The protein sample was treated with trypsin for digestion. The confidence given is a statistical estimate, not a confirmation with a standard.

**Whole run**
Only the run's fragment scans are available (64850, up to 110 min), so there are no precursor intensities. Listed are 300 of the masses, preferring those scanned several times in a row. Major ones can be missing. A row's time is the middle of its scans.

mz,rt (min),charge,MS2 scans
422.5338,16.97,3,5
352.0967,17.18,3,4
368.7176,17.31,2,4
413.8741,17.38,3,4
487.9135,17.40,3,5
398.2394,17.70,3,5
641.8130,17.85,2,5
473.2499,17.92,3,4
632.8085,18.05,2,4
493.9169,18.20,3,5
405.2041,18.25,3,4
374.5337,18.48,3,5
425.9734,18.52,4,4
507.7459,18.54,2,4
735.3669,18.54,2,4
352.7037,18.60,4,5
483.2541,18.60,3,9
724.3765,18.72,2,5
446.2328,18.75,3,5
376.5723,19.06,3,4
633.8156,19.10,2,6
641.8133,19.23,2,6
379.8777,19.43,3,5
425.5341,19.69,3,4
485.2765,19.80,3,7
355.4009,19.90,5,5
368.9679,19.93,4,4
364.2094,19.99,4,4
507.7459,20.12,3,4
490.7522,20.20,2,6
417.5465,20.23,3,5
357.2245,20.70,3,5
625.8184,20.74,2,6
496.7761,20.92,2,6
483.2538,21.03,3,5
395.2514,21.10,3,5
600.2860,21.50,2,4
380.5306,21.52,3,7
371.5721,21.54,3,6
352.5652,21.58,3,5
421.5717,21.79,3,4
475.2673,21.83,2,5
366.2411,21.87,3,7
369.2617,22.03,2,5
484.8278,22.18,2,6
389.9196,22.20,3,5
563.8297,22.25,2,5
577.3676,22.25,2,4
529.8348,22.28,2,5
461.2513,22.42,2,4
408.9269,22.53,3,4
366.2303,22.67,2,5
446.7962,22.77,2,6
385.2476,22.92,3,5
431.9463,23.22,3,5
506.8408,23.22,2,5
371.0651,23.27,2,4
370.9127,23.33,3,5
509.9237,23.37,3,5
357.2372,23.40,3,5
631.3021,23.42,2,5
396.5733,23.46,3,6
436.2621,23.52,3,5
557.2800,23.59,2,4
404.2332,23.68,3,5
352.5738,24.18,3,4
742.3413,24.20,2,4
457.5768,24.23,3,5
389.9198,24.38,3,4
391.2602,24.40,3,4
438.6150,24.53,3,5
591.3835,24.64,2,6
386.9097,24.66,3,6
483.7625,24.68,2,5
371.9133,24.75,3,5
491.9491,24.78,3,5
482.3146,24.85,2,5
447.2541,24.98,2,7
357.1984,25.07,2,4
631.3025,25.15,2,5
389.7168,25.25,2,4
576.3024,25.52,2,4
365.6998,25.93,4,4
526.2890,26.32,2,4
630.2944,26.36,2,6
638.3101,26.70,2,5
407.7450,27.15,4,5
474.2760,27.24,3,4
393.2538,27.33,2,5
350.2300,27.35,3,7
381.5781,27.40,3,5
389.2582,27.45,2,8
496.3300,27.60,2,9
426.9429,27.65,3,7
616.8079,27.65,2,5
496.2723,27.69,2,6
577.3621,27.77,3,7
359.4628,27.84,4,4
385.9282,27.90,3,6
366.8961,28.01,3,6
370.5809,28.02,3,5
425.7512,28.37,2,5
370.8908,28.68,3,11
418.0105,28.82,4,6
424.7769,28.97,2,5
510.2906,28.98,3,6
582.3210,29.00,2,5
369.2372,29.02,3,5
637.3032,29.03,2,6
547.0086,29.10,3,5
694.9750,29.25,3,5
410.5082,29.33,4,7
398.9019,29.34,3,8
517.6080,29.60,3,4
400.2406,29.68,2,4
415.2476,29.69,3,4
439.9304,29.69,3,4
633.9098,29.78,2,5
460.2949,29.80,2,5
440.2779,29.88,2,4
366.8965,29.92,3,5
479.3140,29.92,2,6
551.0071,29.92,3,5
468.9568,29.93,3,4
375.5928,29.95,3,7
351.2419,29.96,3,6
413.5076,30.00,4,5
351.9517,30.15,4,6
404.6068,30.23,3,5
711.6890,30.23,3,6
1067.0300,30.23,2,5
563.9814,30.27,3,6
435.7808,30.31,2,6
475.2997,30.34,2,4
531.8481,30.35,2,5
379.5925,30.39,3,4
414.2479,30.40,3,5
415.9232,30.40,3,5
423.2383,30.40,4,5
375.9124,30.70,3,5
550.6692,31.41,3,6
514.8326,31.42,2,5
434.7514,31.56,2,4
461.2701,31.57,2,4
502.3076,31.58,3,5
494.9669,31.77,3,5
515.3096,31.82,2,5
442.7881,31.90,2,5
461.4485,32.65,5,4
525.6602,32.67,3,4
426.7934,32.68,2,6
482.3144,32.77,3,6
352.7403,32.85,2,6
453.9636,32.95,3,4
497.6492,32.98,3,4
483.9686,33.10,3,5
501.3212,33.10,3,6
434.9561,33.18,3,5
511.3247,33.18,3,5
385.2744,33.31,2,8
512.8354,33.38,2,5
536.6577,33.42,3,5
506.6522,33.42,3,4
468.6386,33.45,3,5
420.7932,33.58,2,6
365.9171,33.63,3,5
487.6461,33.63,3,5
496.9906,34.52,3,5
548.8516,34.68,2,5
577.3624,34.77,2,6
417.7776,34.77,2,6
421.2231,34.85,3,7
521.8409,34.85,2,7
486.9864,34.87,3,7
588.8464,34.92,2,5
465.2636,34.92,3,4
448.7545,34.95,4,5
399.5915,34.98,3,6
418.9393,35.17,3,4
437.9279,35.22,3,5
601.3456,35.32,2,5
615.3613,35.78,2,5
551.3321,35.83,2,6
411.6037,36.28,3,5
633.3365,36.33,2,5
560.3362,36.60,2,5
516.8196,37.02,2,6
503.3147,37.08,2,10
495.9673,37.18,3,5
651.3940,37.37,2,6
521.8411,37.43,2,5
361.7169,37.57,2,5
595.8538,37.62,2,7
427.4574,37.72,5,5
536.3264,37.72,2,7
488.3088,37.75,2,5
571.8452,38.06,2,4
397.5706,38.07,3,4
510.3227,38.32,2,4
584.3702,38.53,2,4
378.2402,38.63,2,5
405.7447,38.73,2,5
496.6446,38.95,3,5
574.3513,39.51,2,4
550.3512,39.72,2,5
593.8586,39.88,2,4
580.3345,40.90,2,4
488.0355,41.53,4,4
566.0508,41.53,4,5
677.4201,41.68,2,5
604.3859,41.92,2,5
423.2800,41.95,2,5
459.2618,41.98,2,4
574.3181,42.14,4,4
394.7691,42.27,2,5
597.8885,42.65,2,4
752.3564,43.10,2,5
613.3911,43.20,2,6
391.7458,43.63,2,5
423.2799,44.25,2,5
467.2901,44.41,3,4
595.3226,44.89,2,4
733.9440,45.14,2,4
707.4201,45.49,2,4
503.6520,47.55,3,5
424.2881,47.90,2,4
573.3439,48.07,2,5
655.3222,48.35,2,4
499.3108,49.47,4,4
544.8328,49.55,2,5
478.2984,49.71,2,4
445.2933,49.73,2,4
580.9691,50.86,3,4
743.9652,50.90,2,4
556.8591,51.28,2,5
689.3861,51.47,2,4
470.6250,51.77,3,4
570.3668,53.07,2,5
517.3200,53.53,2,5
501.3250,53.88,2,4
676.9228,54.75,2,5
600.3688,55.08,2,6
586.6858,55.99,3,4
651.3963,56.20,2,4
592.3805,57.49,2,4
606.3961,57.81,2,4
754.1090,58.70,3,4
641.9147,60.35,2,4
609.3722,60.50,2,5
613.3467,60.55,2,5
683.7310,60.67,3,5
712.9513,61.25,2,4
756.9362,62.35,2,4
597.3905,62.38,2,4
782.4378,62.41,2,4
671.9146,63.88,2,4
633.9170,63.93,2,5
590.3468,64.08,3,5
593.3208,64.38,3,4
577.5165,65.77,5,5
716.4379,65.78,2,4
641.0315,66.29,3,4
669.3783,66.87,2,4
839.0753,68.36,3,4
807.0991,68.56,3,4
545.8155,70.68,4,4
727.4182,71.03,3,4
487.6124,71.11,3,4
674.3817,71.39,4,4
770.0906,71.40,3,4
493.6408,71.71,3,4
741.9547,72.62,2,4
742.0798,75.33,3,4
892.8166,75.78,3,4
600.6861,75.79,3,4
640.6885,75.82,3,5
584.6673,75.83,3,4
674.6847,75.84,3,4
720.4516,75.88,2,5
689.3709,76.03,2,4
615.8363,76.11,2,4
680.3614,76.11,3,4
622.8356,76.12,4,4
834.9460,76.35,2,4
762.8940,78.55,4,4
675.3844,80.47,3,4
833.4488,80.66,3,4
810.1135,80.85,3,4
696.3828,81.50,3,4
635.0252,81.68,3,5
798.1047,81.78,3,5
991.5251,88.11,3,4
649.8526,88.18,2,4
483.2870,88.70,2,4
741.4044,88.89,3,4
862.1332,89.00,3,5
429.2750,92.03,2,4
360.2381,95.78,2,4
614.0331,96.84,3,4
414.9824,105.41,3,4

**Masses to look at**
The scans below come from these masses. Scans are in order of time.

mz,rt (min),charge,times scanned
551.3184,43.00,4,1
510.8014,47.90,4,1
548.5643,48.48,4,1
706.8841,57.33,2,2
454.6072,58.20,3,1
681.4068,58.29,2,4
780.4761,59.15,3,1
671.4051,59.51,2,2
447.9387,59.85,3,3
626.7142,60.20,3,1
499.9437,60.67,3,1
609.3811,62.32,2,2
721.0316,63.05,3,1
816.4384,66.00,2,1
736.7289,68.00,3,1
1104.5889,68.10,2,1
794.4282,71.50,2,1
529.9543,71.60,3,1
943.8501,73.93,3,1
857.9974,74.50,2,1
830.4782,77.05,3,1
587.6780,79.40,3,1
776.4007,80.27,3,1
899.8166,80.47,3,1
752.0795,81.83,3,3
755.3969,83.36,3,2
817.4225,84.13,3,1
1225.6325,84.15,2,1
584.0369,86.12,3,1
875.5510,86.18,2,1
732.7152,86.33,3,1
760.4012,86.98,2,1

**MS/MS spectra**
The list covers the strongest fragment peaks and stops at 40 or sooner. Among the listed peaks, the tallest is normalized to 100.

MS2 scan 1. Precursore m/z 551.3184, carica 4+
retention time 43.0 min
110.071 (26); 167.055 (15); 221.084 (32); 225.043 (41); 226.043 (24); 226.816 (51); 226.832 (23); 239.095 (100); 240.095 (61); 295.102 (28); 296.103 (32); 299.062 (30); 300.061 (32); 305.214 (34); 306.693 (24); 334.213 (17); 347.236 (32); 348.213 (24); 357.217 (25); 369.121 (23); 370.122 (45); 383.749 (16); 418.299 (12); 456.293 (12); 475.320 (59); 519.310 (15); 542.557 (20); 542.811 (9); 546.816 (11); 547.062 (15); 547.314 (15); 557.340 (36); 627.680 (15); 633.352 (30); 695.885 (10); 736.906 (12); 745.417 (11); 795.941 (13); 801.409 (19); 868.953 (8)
Proposed peptide: none found

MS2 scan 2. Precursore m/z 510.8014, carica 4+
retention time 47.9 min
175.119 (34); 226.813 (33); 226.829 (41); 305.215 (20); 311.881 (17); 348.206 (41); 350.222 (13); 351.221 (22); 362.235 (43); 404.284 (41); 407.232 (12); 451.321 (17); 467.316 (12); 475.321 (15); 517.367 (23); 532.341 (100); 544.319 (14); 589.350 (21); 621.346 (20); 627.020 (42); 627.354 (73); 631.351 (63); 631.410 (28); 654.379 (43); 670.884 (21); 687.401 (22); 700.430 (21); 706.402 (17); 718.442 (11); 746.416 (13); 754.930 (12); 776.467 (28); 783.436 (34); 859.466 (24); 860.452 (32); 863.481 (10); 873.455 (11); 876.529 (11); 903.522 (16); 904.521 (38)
Proposed peptide: (tmtpro)-GIGPAYEDK(tmtpro)VARR
Confidence: 99%
Fragment assignments:
y1: 175.12
tag ion: 305.22
y5^3: 311.88
y6^3: 350.22
b1: 362.24
y5^2: 467.32
b2: 475.32
b3: 532.34
y7^2: 589.35
y8^2: 670.88
b5: 700.43
y9^2: 706.40
int. DK(tmtpro)VA: 718.44
y10-NH3^2: 746.42
y10^2: 754.93
y11^2: 783.44

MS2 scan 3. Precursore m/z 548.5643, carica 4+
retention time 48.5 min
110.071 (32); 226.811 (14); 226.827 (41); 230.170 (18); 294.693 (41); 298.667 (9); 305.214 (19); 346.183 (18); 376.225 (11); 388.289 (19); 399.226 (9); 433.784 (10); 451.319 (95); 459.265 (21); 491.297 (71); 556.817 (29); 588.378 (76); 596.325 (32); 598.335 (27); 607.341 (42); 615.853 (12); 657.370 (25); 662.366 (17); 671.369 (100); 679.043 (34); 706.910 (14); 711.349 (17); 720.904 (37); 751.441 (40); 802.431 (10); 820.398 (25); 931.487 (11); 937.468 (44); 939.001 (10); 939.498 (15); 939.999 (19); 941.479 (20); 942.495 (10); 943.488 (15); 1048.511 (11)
Proposed peptide: (tmtpro)-EK(tmtpro)DMTQVYHK(tmtpro)
Confidence: 99%
Fragment assignments:
H immonium: 110.07
y2^2: 294.69
tag ion: 305.21
y3^2: 376.23
b2^2: 433.78
y1: 451.32
b3^2: 491.30
b4^2: 556.82
y2: 588.38
b5-H2O^2: 598.34
b5^2: 607.34
b6-H2O^2: 662.37
b6^2: 671.37
b7^2: 720.90
y3: 751.44
b8^2: 802.43

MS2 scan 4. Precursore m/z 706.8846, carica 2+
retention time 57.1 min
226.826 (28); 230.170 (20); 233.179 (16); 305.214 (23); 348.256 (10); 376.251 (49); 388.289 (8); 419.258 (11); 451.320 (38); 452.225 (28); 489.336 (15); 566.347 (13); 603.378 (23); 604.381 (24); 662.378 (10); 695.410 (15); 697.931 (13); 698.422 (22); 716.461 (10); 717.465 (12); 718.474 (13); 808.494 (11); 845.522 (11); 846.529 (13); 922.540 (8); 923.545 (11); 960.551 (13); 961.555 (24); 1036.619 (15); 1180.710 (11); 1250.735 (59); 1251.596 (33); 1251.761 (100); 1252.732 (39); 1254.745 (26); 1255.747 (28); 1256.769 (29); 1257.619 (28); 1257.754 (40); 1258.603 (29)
Proposed peptide: (tmtpro)-TQQLQMGFR
Confidence: 60%
Alternatives: something unlisted 40%
Fragment assignments:
tag ion: 305.21
b3: 662.38

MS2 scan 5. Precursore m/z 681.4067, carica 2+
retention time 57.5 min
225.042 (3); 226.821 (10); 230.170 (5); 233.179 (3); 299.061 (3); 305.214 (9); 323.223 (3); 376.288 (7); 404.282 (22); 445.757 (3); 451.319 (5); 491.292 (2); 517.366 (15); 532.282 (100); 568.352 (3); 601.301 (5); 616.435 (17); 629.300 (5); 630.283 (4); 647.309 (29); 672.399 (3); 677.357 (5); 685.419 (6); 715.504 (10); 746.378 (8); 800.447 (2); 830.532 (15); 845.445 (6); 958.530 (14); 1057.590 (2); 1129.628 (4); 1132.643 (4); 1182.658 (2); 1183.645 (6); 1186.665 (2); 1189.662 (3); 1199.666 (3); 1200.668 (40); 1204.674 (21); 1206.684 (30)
Proposed peptide: (tmtpro)-VLVVDGGGSVR
Confidence: 99%
Fragment assignments:
tag ion: 305.21
a1: 376.29
b1: 404.28
b2: 517.37
y6: 532.28
b3: 616.44
y7-H2O: 629.30
y7-NH3: 630.28
y7: 647.31
parent-H2O^2: 672.40
b4: 715.50
y8: 746.38
b5: 830.53
y9: 845.45
y10: 958.53

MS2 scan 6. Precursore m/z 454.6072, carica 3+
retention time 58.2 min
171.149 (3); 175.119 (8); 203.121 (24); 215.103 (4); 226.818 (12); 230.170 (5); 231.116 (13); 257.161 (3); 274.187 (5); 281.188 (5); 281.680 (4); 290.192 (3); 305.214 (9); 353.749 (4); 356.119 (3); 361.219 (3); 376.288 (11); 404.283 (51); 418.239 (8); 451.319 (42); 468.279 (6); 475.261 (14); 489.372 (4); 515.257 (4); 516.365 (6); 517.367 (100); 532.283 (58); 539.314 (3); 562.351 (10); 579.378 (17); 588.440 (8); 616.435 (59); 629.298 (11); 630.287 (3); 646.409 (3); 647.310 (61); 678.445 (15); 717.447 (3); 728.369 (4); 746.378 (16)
Same neutral mass as scan 5, at another charge. Shared peaks include that scan's b1, b2, b3, y6, y7 and y8.
Proposed peptide: (tmtpro)-VLVVDGGGSVR
Confidence: 99%
Fragment assignments:
y1: 175.12
int. VD: 215.10
y2-NH3: 257.16
y2: 274.19
tag ion: 305.21
y3: 361.22
a1: 376.29
b1: 404.28
y4: 418.24
y5: 475.26
a2: 489.37
y6-NH3: 515.26
b2: 517.37
y6: 532.28
a3: 588.44
b3: 616.44
y7-H2O: 629.30
y7-NH3: 630.29
y7: 647.31
y8-H2O: 728.37
y8: 746.38

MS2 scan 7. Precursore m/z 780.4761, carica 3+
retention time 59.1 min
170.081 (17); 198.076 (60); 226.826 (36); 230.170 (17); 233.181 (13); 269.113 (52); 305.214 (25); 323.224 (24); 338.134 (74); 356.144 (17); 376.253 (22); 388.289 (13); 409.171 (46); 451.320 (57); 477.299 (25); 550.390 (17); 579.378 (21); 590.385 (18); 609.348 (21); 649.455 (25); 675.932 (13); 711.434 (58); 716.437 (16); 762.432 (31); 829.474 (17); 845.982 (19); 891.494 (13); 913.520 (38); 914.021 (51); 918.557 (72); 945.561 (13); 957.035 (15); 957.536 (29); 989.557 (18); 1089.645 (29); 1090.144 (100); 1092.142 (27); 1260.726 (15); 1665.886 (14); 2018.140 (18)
Proposed peptide: (tmtpro)-ATIGDQVK(tmtpro)PGDVVK(tmtpro)
Confidence: 99%
Fragment assignments:
tag ion: 305.21
b1: 376.25
y1: 451.32
b2: 477.30
y2: 550.39
b3: 590.39
y3: 649.46
y7^2: 675.93
b8^2: 711.43
b5: 762.43
b11^2: 845.98
y6: 918.56
b7: 989.56

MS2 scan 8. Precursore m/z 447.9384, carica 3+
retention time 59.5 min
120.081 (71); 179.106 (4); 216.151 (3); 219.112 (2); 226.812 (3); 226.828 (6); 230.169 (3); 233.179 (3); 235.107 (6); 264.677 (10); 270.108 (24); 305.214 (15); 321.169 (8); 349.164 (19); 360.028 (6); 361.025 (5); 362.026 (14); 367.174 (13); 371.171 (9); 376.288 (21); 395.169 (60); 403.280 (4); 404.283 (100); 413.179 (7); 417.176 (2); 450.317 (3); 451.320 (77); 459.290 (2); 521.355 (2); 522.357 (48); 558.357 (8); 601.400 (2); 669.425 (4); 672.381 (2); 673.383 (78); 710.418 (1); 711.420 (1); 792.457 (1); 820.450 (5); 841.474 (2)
Proposed peptide: (tmtpro)-VPGDFAK(tmtpro)
Confidence: 99%
Fragment assignments:
F immonium: 120.08
int. FA: 219.11
int. PGD: 270.11
tag ion: 305.21
a1: 376.29
b1: 404.28
int. PGDF: 417.18
y1: 451.32
y2: 522.36
b3: 558.36
y3: 669.43
b4: 673.38
a5: 792.46
b5: 820.45
y5: 841.47

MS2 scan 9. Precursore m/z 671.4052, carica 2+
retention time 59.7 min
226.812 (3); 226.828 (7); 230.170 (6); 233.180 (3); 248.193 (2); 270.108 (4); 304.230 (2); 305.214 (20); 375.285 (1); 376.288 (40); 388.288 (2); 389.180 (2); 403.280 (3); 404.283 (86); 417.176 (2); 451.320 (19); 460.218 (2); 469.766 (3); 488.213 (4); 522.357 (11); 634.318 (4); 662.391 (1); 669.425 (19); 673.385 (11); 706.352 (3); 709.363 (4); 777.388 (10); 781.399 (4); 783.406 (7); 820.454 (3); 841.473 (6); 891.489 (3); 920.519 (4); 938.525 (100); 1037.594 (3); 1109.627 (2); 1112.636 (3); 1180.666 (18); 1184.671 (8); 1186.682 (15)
The same neutral mass as scan 8, in a different charge state and at about the same time. The peaks in common include that scan's b1, b4, b5, y1, y2, y3 and y5.
Proposed peptide: (tmtpro)-VPGDFAK(tmtpro)
Confidence: 99%
Fragment assignments:
int. PGD: 270.11
tag ion: 305.21
a1: 376.29
b1: 404.28
int. PGDF: 417.18
y1: 451.32
y6^2: 469.77
int. PGDFA: 488.21
y2: 522.36
y3: 669.43
b4: 673.39
b5: 820.45
y5: 841.47
b6: 891.49
y6-H2O: 920.52
y6: 938.53

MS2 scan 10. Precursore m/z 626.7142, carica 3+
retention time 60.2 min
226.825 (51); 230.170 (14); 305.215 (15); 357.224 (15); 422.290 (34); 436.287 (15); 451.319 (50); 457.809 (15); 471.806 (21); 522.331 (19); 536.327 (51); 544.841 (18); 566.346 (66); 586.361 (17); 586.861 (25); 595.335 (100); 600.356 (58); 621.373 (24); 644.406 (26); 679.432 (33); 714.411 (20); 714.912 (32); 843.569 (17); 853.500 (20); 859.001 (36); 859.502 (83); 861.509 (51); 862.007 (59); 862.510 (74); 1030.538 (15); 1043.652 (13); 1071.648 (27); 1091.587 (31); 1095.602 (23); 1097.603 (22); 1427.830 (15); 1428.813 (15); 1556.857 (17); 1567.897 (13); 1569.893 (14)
Proposed peptide: (tmtpro)-RLSPIAEQLDK(tmtpro)
Confidence: 99%
Fragment assignments:
tag ion: 305.22
b5^2: 436.29
y1: 451.32
b6^2: 471.81
b7^2: 536.33
y2: 566.35
b8^2: 600.36
b3-NH3: 644.41
y3: 679.43
b10^2: 714.41
b10^2 M+1: 714.91
a7: 1043.65
b7: 1071.65

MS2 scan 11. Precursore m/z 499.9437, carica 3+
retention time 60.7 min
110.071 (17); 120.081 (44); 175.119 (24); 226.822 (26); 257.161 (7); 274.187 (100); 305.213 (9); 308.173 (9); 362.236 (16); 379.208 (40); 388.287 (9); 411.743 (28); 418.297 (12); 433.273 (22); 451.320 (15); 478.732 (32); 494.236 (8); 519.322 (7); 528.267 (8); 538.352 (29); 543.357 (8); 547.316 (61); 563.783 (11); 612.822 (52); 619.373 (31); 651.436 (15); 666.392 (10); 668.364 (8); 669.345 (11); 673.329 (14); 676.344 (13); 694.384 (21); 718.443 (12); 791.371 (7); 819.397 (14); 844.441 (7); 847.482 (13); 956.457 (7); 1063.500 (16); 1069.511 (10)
Proposed peptide: (tmtpro)-RVFDMGVDVR
Confidence: 90%
Fragment assignments:
F immonium: 120.08
y1: 175.12
y2-NH3: 257.16
y2: 274.19
tag ion: 305.21
b4^2: 411.74
b2-NH3: 543.36
b8^2: 612.82
y6: 676.34
y7: 791.37
Further peaks fit a co-eluting peptide: (tmtpro)-ISNVELSK(tmtpro) (3+, m/z 499.98): y1 451.32, y2 538.35, b3 619.37, y3 651.44, b4 718.44, b5 847.48

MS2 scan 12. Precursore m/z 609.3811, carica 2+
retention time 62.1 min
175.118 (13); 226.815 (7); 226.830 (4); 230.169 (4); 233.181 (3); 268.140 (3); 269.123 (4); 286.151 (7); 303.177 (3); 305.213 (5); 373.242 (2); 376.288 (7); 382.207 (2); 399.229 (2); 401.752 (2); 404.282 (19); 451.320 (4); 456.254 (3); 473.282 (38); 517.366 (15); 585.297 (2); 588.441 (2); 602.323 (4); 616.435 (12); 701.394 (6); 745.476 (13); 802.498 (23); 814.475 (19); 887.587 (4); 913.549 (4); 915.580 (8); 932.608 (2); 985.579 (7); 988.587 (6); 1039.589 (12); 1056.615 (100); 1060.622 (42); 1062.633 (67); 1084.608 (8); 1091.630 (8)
Proposed peptide: (tmtpro)-VLVEGLQR
Confidence: 99%
Fragment assignments:
y1: 175.12
y2-NH3: 286.15
y2: 303.18
tag ion: 305.21
a1: 376.29
b1: 404.28
y4-NH3: 456.25
y4: 473.28
b2: 517.37
y5-NH3: 585.30
a3: 588.44
y5: 602.32
b3: 616.44
y6: 701.39
b4: 745.48
b5: 802.50
y7: 814.48
a6: 887.59
b6: 915.58

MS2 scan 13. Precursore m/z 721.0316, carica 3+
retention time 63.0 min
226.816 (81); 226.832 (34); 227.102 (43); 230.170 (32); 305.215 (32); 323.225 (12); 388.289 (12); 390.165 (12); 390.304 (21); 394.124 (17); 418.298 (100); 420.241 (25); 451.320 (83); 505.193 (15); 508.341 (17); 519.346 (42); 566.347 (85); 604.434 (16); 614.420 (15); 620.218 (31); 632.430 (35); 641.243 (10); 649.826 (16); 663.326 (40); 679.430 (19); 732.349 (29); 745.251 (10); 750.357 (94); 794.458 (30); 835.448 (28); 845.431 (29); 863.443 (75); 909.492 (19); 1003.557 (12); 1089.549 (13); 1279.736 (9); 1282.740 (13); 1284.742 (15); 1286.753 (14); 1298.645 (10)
Proposed peptide: (tmtpro)-DQDSLPEYDDLDK(tmtpro)
Confidence: 99%
Fragment assignments:
int. PE: 227.10
tag ion: 305.22
int. PEY: 390.17
int. YDD: 394.12
b1: 420.24
y1: 451.32
int. PEYD: 505.19
y2: 566.35
int. PEYDD: 620.22
y8^2: 649.83
b3: 663.33
y3: 679.43
b4-H2O: 732.35
b4: 750.36
y4: 794.46
a5: 835.45
b5-H2O: 845.43
b5: 863.44
y5: 909.49
y8: 1298.65

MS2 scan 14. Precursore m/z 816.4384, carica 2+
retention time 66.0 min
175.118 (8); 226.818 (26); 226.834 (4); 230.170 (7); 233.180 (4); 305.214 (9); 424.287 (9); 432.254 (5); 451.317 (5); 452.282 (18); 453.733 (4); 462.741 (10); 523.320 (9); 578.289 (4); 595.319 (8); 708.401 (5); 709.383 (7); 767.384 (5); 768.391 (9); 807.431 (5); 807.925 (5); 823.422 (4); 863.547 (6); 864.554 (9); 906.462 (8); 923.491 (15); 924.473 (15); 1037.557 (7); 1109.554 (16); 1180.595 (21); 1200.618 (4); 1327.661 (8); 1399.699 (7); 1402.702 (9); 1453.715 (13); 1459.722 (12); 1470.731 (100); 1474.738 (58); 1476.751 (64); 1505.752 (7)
Proposed peptide: (tmtpro)-FAGENTIYGSIR
Confidence: 99%
Fragment assignments:
y1: 175.12
tag ion: 305.21
a1: 424.29
y4: 432.25
b1: 452.28
y8-NH3^2: 453.73
b2: 523.32
y5-NH3: 578.29
y5: 595.32
y6: 708.40
b4: 709.38
parent-H2O^2: 807.43
parent-NH3^2: 807.93
b5: 823.42
b6-H2O: 906.46
y8: 923.49
b6: 924.47
b7: 1037.56
y10: 1109.55
y11: 1180.60
b8: 1200.62

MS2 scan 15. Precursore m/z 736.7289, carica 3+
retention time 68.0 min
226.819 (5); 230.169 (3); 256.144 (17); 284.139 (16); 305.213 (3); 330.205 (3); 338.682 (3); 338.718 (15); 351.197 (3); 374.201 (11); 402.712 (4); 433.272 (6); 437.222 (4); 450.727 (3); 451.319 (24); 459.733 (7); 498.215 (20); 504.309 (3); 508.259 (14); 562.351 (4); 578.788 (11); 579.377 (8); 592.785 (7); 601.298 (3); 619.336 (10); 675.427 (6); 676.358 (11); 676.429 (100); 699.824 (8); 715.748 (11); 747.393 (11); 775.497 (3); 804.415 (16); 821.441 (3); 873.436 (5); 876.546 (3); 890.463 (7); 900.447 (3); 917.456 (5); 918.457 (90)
Proposed peptide: (tmtpro)-QADGAGNPWMTVPQK(tmtpro)
Confidence: 99%
Fragment assignments:
int. PW-CO: 256.14
int. PW: 284.14
tag ion: 305.21
y3-NH3^2: 330.21
y3^2: 338.72
b1: 433.27
y1: 451.32
b2: 504.31
y2-NH3: 562.35
y2: 579.38
b3: 619.34
b4: 676.36
y3: 676.43
b5: 747.39
y4: 775.50
b6: 804.42
y5: 876.55
a7: 890.46
b7-H2O: 900.45
b7: 918.46

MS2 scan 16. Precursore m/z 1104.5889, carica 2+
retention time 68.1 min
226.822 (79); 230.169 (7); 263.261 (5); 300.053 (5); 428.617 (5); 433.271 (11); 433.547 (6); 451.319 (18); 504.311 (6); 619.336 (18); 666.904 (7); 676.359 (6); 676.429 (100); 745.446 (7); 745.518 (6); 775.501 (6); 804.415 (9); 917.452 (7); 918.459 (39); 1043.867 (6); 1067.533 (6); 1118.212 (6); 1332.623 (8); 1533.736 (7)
The same neutral mass as scan 15, in a different charge state and at about the same time. Shared peaks include that scan's b2, b3, b4, b6, b7, y1, y3 and y4.
Proposed peptide: (tmtpro)-QADGAGNPWMTVPQK(tmtpro)
Confidence: 99%
Fragment assignments:
b1: 433.27
y1: 451.32
b2: 504.31
b3: 619.34
b4: 676.36
y3: 676.43
y4: 775.50
b6: 804.42
b7: 918.46
b10: 1332.62

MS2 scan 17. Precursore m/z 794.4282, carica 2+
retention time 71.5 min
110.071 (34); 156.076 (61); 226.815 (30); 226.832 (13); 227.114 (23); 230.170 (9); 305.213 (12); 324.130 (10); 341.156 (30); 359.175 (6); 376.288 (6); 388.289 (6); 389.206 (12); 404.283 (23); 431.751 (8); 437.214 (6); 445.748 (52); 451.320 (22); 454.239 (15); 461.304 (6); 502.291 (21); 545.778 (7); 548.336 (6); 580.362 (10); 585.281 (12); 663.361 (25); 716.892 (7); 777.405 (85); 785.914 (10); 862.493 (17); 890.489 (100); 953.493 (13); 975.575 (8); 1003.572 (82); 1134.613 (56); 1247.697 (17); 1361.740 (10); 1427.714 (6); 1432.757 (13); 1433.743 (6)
Proposed peptide: (tmtpro)-VGSDNLLMINAH
Confidence: 99%
Fragment assignments:
H immonium: 110.07
y1: 156.08
y2: 227.11
tag ion: 305.21
y3-NH3: 324.13
y3: 341.16
int. MIN: 359.18
a1: 376.29
b1: 404.28
y4-NH3: 437.21
y4: 454.24
b2: 461.30
b3: 548.34
y5: 585.28
b4: 663.36
b5: 777.41
parent-NH3^2: 785.91
a6: 862.49
b6: 890.49
a7: 975.58
b7: 1003.57
b8: 1134.61
b9: 1247.70
b10: 1361.74

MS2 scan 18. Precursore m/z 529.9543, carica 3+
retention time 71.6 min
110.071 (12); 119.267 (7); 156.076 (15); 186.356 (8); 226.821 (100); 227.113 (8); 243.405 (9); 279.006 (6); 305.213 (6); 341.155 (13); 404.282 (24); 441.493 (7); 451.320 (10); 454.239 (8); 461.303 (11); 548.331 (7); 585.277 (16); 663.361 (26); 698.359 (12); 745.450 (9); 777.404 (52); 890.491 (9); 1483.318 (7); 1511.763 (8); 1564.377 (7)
Same neutral mass as scan 17, in a different charge state and at about the same time. The peaks in common include that scan's b4, b5, b6, y1, y2, y3, y4 and y5.
Proposed peptide: (tmtpro)-VGSDNLLMINAH
Confidence: 99%
Fragment assignments:
H immonium: 110.07
y1: 156.08
y2: 227.11
tag ion: 305.21
y3: 341.16
b1: 404.28
y4: 454.24
b2: 461.30
b3: 548.33
y5: 585.28
b4: 663.36
y6: 698.36
b5: 777.40
b6: 890.49

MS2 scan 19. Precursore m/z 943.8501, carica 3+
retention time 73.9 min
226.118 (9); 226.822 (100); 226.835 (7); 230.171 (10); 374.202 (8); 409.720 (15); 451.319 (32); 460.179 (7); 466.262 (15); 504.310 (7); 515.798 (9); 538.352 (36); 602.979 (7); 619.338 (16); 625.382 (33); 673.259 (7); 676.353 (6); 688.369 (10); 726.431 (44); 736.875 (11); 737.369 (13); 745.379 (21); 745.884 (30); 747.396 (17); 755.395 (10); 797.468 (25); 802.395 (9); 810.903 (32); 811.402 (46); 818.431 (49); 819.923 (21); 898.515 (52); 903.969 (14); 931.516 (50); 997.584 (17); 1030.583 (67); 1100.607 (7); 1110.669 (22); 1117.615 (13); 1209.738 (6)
Proposed peptide: (tmtpro)-QADGAALVSSGNNMVLVTATSSK(tmtpro)
Confidence: 99%
Fragment assignments:
y1: 451.32
b2: 504.31
y2: 538.35
b3: 619.34
y3: 625.38
b4: 676.35
y4: 726.43
b5: 747.40
y5: 797.47
b6: 818.43
y6: 898.52
b7: 931.52
y7: 997.58
b8: 1030.58
y8: 1110.67
b9: 1117.62
y9: 1209.74

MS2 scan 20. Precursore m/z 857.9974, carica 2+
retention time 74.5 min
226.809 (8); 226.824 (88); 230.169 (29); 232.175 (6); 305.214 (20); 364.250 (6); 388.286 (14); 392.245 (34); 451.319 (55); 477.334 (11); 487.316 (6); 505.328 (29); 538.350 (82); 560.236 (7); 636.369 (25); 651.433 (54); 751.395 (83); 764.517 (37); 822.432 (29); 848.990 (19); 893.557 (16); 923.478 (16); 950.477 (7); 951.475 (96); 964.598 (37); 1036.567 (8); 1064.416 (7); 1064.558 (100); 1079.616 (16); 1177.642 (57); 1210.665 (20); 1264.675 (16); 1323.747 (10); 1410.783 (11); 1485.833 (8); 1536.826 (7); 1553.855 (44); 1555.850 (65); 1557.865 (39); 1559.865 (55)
Proposed peptide: (tmtpro)-SLMDAEIISK(tmtpro)
Confidence: 99%
Fragment assignments:
tag ion: 305.21
a1: 364.25
b1: 392.25
y1: 451.32
a2: 477.33
b2-H2O: 487.32
b2: 505.33
y2: 538.35
b3: 636.37
y3: 651.43
b4: 751.40
y4: 764.52
b5: 822.43
parent-H2O^2: 848.99
y5: 893.56
a6: 923.48
b6: 951.48
y6: 964.60
a7: 1036.57
b7: 1064.56
y7: 1079.62
b8: 1177.64
y8: 1210.67
b9: 1264.68
y9: 1323.75

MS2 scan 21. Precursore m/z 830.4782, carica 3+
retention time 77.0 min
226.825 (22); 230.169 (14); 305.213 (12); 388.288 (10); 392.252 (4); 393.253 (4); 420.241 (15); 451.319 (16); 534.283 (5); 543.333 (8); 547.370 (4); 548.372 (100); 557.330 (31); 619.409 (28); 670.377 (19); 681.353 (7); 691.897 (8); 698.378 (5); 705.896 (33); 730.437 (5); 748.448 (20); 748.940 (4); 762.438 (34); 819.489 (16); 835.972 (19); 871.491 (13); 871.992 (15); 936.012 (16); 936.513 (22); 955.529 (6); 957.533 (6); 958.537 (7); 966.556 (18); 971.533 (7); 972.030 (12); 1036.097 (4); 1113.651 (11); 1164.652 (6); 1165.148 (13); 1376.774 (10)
Proposed peptide: (tmtpro)-DNFK(tmtpro)PEAIFAEAPK(tmtpro)
Confidence: 99%
Fragment assignments:
tag ion: 305.21
b1: 420.24
y1: 451.32
b2: 534.28
y2: 548.37
b4^2: 557.33
y3: 619.41
b6^2: 670.38
b3: 681.35
b7^2: 705.90
y4-H2O: 730.44
y4: 748.45
b8^2: 762.44
y5: 819.49
b9^2: 835.97
b10^2: 871.49
b10^2 M+1: 871.99
b11^2: 936.01
b11^2 M+1: 936.51
y6: 966.56
b12^2: 971.53
b12^2 M+1: 972.03
b4: 1113.65
y10: 1376.77

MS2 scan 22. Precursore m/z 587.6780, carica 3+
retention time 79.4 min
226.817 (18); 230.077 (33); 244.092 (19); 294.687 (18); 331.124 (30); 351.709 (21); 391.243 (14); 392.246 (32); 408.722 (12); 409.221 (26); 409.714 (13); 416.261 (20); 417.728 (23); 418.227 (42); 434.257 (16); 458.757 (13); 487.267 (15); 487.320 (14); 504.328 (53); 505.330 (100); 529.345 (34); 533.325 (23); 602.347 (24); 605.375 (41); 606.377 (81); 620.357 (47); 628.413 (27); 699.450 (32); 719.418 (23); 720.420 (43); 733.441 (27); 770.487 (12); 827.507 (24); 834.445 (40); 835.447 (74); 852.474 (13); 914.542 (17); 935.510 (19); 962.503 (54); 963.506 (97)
Proposed peptide: (tmtpro)-EVSLNSGAAVLAGLR
Confidence: 99%
Fragment assignments:
y4: 416.26
b1: 434.26
a2: 505.33
y5: 529.35
b2: 533.33
b3-H2O: 602.35
b3: 620.36
y6: 628.41
y7: 699.45
b4: 733.44
y8: 770.49
y9: 827.51
y10: 914.54

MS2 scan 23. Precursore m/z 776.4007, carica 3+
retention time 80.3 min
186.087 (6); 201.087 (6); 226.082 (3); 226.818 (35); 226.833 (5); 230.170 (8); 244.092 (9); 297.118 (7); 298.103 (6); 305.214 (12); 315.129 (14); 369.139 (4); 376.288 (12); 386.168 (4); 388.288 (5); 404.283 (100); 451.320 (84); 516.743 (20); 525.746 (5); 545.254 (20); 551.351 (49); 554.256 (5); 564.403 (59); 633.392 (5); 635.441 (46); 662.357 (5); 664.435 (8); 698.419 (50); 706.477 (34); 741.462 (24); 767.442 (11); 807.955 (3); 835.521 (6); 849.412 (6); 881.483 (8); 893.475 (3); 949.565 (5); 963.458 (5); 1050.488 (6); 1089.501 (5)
Proposed peptide: (tmtpro)-VFFC(triox)NSGAEANEAALK(tmtpro)
Confidence: 90%
Fragment assignments:
int. AN: 186.09
int. AE: 201.09
int. NE-H2O: 226.08
int. NE: 244.09
int. EAN-H2O: 297.12
tag ion: 305.21
int. EAN: 315.13
a1: 376.29
int. AEAN: 386.17
b1: 404.28
y1: 451.32
b2: 551.35
y2: 564.40
y3: 635.44
b3: 698.42
y4: 706.48
y5: 835.52
b4: 849.41
y6: 949.57
b5: 963.46
b6: 1050.49
b7-H2O: 1089.50

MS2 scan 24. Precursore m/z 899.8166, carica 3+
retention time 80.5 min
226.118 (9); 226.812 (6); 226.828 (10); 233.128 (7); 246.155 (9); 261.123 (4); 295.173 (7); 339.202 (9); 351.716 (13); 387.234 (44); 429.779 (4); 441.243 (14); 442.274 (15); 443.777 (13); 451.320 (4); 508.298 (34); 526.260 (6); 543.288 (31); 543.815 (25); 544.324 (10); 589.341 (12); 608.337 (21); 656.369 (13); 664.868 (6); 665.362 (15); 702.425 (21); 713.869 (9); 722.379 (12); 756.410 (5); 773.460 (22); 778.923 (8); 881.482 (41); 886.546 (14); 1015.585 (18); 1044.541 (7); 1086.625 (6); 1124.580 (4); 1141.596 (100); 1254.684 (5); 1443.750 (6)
Proposed peptide: (tmtpro)-HFLALEAENNLPYPQLPAEAR
Confidence: 99%
Fragment assignments:
int. PQ: 226.12
int. PY-CO: 233.13
y2: 246.16
int. PY: 261.12
b2^2: 295.17
int. PQL: 339.20
b3^2: 351.72
b4^2: 387.23
y8^2: 441.24
b1: 442.27
b5^2: 443.78
b6^2: 508.30
y5-NH3: 526.26
y5: 543.29
b7^2: 543.82
b2: 589.34
b8^2: 608.34
y6: 656.37
b9^2: 665.36
b3: 702.43
b10-NH3^2: 713.87
b10^2: 722.38
b4: 773.46
b11^2: 778.92
y8: 881.48
b5: 886.55
b6: 1015.59
y9: 1044.54
b7: 1086.63
y10-NH3: 1124.58
y10: 1141.60
y11: 1254.68
b10: 1443.75

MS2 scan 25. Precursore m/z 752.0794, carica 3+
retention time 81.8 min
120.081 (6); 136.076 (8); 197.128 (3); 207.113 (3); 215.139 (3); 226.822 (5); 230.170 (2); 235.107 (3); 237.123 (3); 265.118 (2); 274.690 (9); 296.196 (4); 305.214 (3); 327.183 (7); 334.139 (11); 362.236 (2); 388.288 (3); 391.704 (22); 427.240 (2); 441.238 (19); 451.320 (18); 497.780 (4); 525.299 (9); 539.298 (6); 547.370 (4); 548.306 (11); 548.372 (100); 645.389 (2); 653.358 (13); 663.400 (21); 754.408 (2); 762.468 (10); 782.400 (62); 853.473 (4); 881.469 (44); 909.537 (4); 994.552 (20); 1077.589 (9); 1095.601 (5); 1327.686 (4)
Proposed peptide: (tmtpro)-GYQEVITYSFVDPK(tmtpro)
Confidence: 99%
Fragment assignments:
F immonium: 120.08
Y immonium: 136.08
int. IT-H2O: 197.13
int. SF-CO: 207.11
int. IT: 215.14
int. SF: 235.11
int. TY-CO: 237.12
int. TY: 265.12
y2^2: 274.69
tag ion: 305.21
b1: 362.24
y1: 451.32
b2: 525.30
y2: 548.37
y3-H2O: 645.39
b3: 653.36
y3: 663.40
a4: 754.41
y4: 762.47
b4: 782.40
a5: 853.47
b5: 881.47
y5: 909.54
b6: 994.55
b7-H2O: 1077.59
b7: 1095.60
b9-H2O: 1327.69

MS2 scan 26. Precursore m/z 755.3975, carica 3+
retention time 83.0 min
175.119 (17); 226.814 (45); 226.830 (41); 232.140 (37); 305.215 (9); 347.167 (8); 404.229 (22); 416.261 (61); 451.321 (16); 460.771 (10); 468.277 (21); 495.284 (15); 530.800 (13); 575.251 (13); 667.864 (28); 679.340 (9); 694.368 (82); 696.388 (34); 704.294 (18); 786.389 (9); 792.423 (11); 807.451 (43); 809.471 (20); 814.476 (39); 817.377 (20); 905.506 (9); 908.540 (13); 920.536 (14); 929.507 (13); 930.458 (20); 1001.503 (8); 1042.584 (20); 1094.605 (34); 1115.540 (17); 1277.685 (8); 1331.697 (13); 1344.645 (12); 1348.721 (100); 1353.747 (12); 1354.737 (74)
Proposed peptide: (tmtpro)-STSNILSAANALIENNN(deam)GR
Confidence: 99%
Fragment assignments:
y1: 175.12
y2: 232.14
tag ion: 305.22
y3: 347.17
y5: 575.25
b4: 694.37
y6: 704.29
b5: 807.45
y7: 817.38
b6: 920.54
y8: 930.46
y9: 1001.50
y10: 1115.54
y13: 1344.65

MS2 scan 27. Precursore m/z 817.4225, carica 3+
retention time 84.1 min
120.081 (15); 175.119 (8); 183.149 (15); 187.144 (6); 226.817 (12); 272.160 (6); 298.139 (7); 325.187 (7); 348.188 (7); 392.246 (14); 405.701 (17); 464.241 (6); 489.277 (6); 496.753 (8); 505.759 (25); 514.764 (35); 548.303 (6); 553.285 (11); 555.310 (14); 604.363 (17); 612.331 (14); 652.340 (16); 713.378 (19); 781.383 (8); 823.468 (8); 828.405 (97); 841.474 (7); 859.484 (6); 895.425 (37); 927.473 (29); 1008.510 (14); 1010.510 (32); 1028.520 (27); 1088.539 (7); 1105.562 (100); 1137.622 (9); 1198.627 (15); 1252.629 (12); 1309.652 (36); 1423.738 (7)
Proposed peptide: (tmtpro)-SYGTDVTLGFPINEYNSLR
Confidence: 99%
Fragment assignments:
F immonium: 120.08
y1: 175.12
int. TLG: 272.16
int. PIN: 325.19
b1: 392.25
y4: 489.28
y9^2: 553.29
b2: 555.31
b3: 612.33
y5: 652.34
b4: 713.38
y6: 781.38
b5: 828.41
y7: 895.43
b6: 927.47
y8: 1008.51
b7-H2O: 1010.51
b7: 1028.52
y9-NH3: 1088.54
y9: 1105.56
b9: 1198.63
y10: 1252.63
y11: 1309.65

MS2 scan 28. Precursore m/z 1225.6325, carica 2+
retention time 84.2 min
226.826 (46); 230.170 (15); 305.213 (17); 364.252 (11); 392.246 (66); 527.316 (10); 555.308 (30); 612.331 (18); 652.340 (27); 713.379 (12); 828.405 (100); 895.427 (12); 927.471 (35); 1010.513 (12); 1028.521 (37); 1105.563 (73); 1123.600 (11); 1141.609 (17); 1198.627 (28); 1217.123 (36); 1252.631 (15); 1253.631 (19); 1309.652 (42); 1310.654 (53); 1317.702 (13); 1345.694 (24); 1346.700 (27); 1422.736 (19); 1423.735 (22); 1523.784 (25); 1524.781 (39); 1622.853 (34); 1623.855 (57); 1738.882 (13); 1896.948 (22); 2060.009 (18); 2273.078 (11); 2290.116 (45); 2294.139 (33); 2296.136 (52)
Same neutral mass as scan 27, at another charge and at about the same time. The peaks in common include that scan's b6, b7, b9, y5, y7, y9, y10 and y11.
Proposed peptide: (tmtpro)-SYGTDVTLGFPINEYNSLR
Confidence: 99%
Fragment assignments:
tag ion: 305.21
a1: 364.25
b1: 392.25
a2: 527.32
b2: 555.31
b3: 612.33
y5: 652.34
b4: 713.38
b5: 828.41
y7: 895.43
b6: 927.47
b7-H2O: 1010.51
b7: 1028.52
y9: 1105.56
b8-H2O: 1123.60
b8: 1141.61
b9: 1198.63
parent-NH3^2: 1217.12
y10: 1252.63
y10 M+1: 1253.63
y11: 1309.65
y11 M+1: 1310.65
a10: 1317.70
b10: 1345.69
b10 M+1: 1346.70
y12: 1422.74
y12 M+1: 1423.74
y13: 1523.78
y13 M+1: 1524.78
y14: 1622.85
y14 M+1: 1623.86

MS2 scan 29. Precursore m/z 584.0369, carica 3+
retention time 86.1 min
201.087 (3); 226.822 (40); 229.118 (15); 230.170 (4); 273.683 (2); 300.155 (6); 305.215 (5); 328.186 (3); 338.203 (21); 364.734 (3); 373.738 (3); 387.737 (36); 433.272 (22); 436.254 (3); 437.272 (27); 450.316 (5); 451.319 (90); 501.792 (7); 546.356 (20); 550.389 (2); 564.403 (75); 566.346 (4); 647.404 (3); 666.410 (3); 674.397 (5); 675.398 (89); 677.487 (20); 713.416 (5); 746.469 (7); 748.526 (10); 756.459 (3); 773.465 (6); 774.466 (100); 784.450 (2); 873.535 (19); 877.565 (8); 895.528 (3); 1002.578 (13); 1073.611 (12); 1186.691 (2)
Proposed peptide: (tmtpro)-QIEVVEALIK(tmtpro)
Confidence: 99%
Fragment assignments:
int. EA: 201.09
int. EV: 229.12
int. VEA: 300.16
tag ion: 305.22
int. EVV: 328.19
b1: 433.27
y1: 451.32
b2: 546.36
y2: 564.40
a3: 647.40
b3: 675.40
y3: 677.49
a4: 746.47
y4: 748.53
b4-H2O: 756.46
b4: 774.47
b5: 873.54
y5: 877.57
b6: 1002.58
b7: 1073.61
b8: 1186.69

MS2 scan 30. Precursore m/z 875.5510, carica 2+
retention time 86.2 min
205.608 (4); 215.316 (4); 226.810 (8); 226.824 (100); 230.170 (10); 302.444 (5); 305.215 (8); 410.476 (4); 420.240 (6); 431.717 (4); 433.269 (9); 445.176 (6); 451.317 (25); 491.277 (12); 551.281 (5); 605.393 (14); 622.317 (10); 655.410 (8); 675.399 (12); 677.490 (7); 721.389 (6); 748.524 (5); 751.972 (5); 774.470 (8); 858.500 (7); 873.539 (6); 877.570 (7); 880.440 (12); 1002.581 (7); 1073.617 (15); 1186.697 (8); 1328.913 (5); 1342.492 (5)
The same neutral mass as scan 29, at another charge and at about the same time. The peaks in common include that scan's b5, b6, b7, b8, y1, y3, y4 and y5.
Proposed peptide: (tmtpro)-QIEVVEALIK(tmtpro)
Confidence: 99%
Fragment assignments:
tag ion: 305.22
b1: 433.27
y1: 451.32
b3: 675.40
y3: 677.49
y4: 748.52
b4: 774.47
b5: 873.54
y5: 877.57
b6: 1002.58
b7: 1073.62
b8: 1186.70

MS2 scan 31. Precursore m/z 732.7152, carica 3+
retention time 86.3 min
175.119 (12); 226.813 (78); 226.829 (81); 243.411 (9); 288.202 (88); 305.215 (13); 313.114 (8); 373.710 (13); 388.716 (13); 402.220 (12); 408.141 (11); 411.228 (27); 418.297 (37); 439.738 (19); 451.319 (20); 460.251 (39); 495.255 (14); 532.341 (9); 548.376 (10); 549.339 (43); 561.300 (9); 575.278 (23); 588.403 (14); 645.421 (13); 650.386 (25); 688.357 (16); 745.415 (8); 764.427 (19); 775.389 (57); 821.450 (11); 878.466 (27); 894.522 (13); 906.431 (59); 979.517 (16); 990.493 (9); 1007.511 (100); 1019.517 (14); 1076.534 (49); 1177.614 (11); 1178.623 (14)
Proposed peptide: (tmtpro)-LMTNGGEIGLMSLDGDLR
Confidence: 99%
Fragment assignments:
y1: 175.12
y2: 288.20
tag ion: 305.22
b1: 418.30
y4: 460.25
b2: 549.34
y5: 575.28
b3: 650.39
y6: 688.36
b4: 764.43
y7: 775.39
b5: 821.45
b6: 878.47
y8: 906.43
a7: 979.52
b7-NH3: 990.49
b7: 1007.51
y9: 1019.52
y10: 1076.53
b9: 1177.61
b9 M+1: 1178.62

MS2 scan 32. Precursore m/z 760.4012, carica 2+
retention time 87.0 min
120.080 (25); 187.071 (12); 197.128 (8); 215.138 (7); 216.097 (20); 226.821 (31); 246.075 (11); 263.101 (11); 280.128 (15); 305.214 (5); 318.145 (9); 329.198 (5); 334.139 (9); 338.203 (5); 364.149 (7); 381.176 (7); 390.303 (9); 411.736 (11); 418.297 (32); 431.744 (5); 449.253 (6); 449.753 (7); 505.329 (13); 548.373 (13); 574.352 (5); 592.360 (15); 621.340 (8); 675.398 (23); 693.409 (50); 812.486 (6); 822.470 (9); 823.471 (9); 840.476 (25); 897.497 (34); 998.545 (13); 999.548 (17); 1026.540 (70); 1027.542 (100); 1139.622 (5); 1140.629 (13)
Proposed peptide: (tmtpro)-ISSTFGEITNF
Confidence: 99%
Fragment assignments:
F immonium: 120.08
int. GE: 187.07
int. IT-H2O: 197.13
int. IT: 215.14
int. TN: 216.10
y2-NH3: 263.10
y2: 280.13
tag ion: 305.21
int. FGE: 334.14
y3-NH3: 364.15
y3: 381.18
a1: 390.30
b1: 418.30
b2: 505.33
b3-H2O: 574.35
b3: 592.36
b4-H2O: 675.40
b4: 693.41
a5: 812.49
b5-H2O: 822.47
b5-H2O M+1: 823.47
b5: 840.48
b6: 897.50
a7: 998.55
b7: 1026.54
b8: 1139.62

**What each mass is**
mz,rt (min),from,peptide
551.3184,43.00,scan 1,unknown
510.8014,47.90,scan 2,(tmtpro)-GIGPAYEDK(tmtpro)VARR
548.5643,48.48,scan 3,(tmtpro)-EK(tmtpro)DMTQVYHK(tmtpro)
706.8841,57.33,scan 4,(tmtpro)-TQQLQMGFR (uncertain)
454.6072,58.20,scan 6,(tmtpro)-VLVVDGGGSVR
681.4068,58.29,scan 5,(tmtpro)-VLVVDGGGSVR
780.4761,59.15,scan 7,(tmtpro)-ATIGDQVK(tmtpro)PGDVVK(tmtpro)
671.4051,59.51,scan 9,(tmtpro)-VPGDFAK(tmtpro)
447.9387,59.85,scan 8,(tmtpro)-VPGDFAK(tmtpro)
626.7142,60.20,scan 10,(tmtpro)-RLSPIAEQLDK(tmtpro)
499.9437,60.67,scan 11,(tmtpro)-RVFDMGVDVR
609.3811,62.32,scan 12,(tmtpro)-VLVEGLQR
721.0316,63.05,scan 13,(tmtpro)-DQDSLPEYDDLDK(tmtpro)
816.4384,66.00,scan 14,(tmtpro)-FAGENTIYGSIR
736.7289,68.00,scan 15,(tmtpro)-QADGAGNPWMTVPQK(tmtpro)
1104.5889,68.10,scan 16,(tmtpro)-QADGAGNPWMTVPQK(tmtpro)
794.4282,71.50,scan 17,(tmtpro)-VGSDNLLMINAH
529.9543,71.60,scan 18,(tmtpro)-VGSDNLLMINAH
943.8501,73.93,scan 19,(tmtpro)-QADGAALVSSGNNMVLVTATSSK(tmtpro)
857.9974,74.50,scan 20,(tmtpro)-SLMDAEIISK(tmtpro)
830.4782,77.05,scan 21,(tmtpro)-DNFK(tmtpro)PEAIFAEAPK(tmtpro)
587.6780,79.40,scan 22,(tmtpro)-EVSLNSGAAVLAGLR
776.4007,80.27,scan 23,(tmtpro)-VFFC(triox)NSGAEANEAALK(tmtpro)
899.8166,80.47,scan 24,(tmtpro)-HFLALEAENNLPYPQLPAEAR
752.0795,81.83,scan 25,(tmtpro)-GYQEVITYSFVDPK(tmtpro)
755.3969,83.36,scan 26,(tmtpro)-STSNILSAANALIENNN(deam)GR
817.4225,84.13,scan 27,(tmtpro)-SYGTDVTLGFPINEYNSLR
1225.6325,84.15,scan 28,(tmtpro)-SYGTDVTLGFPINEYNSLR
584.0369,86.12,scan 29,(tmtpro)-QIEVVEALIK(tmtpro)
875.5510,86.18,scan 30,(tmtpro)-QIEVVEALIK(tmtpro)
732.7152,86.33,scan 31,(tmtpro)-LMTNGGEIGLMSLDGDLR
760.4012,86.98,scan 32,(tmtpro)-ISSTFGEITNF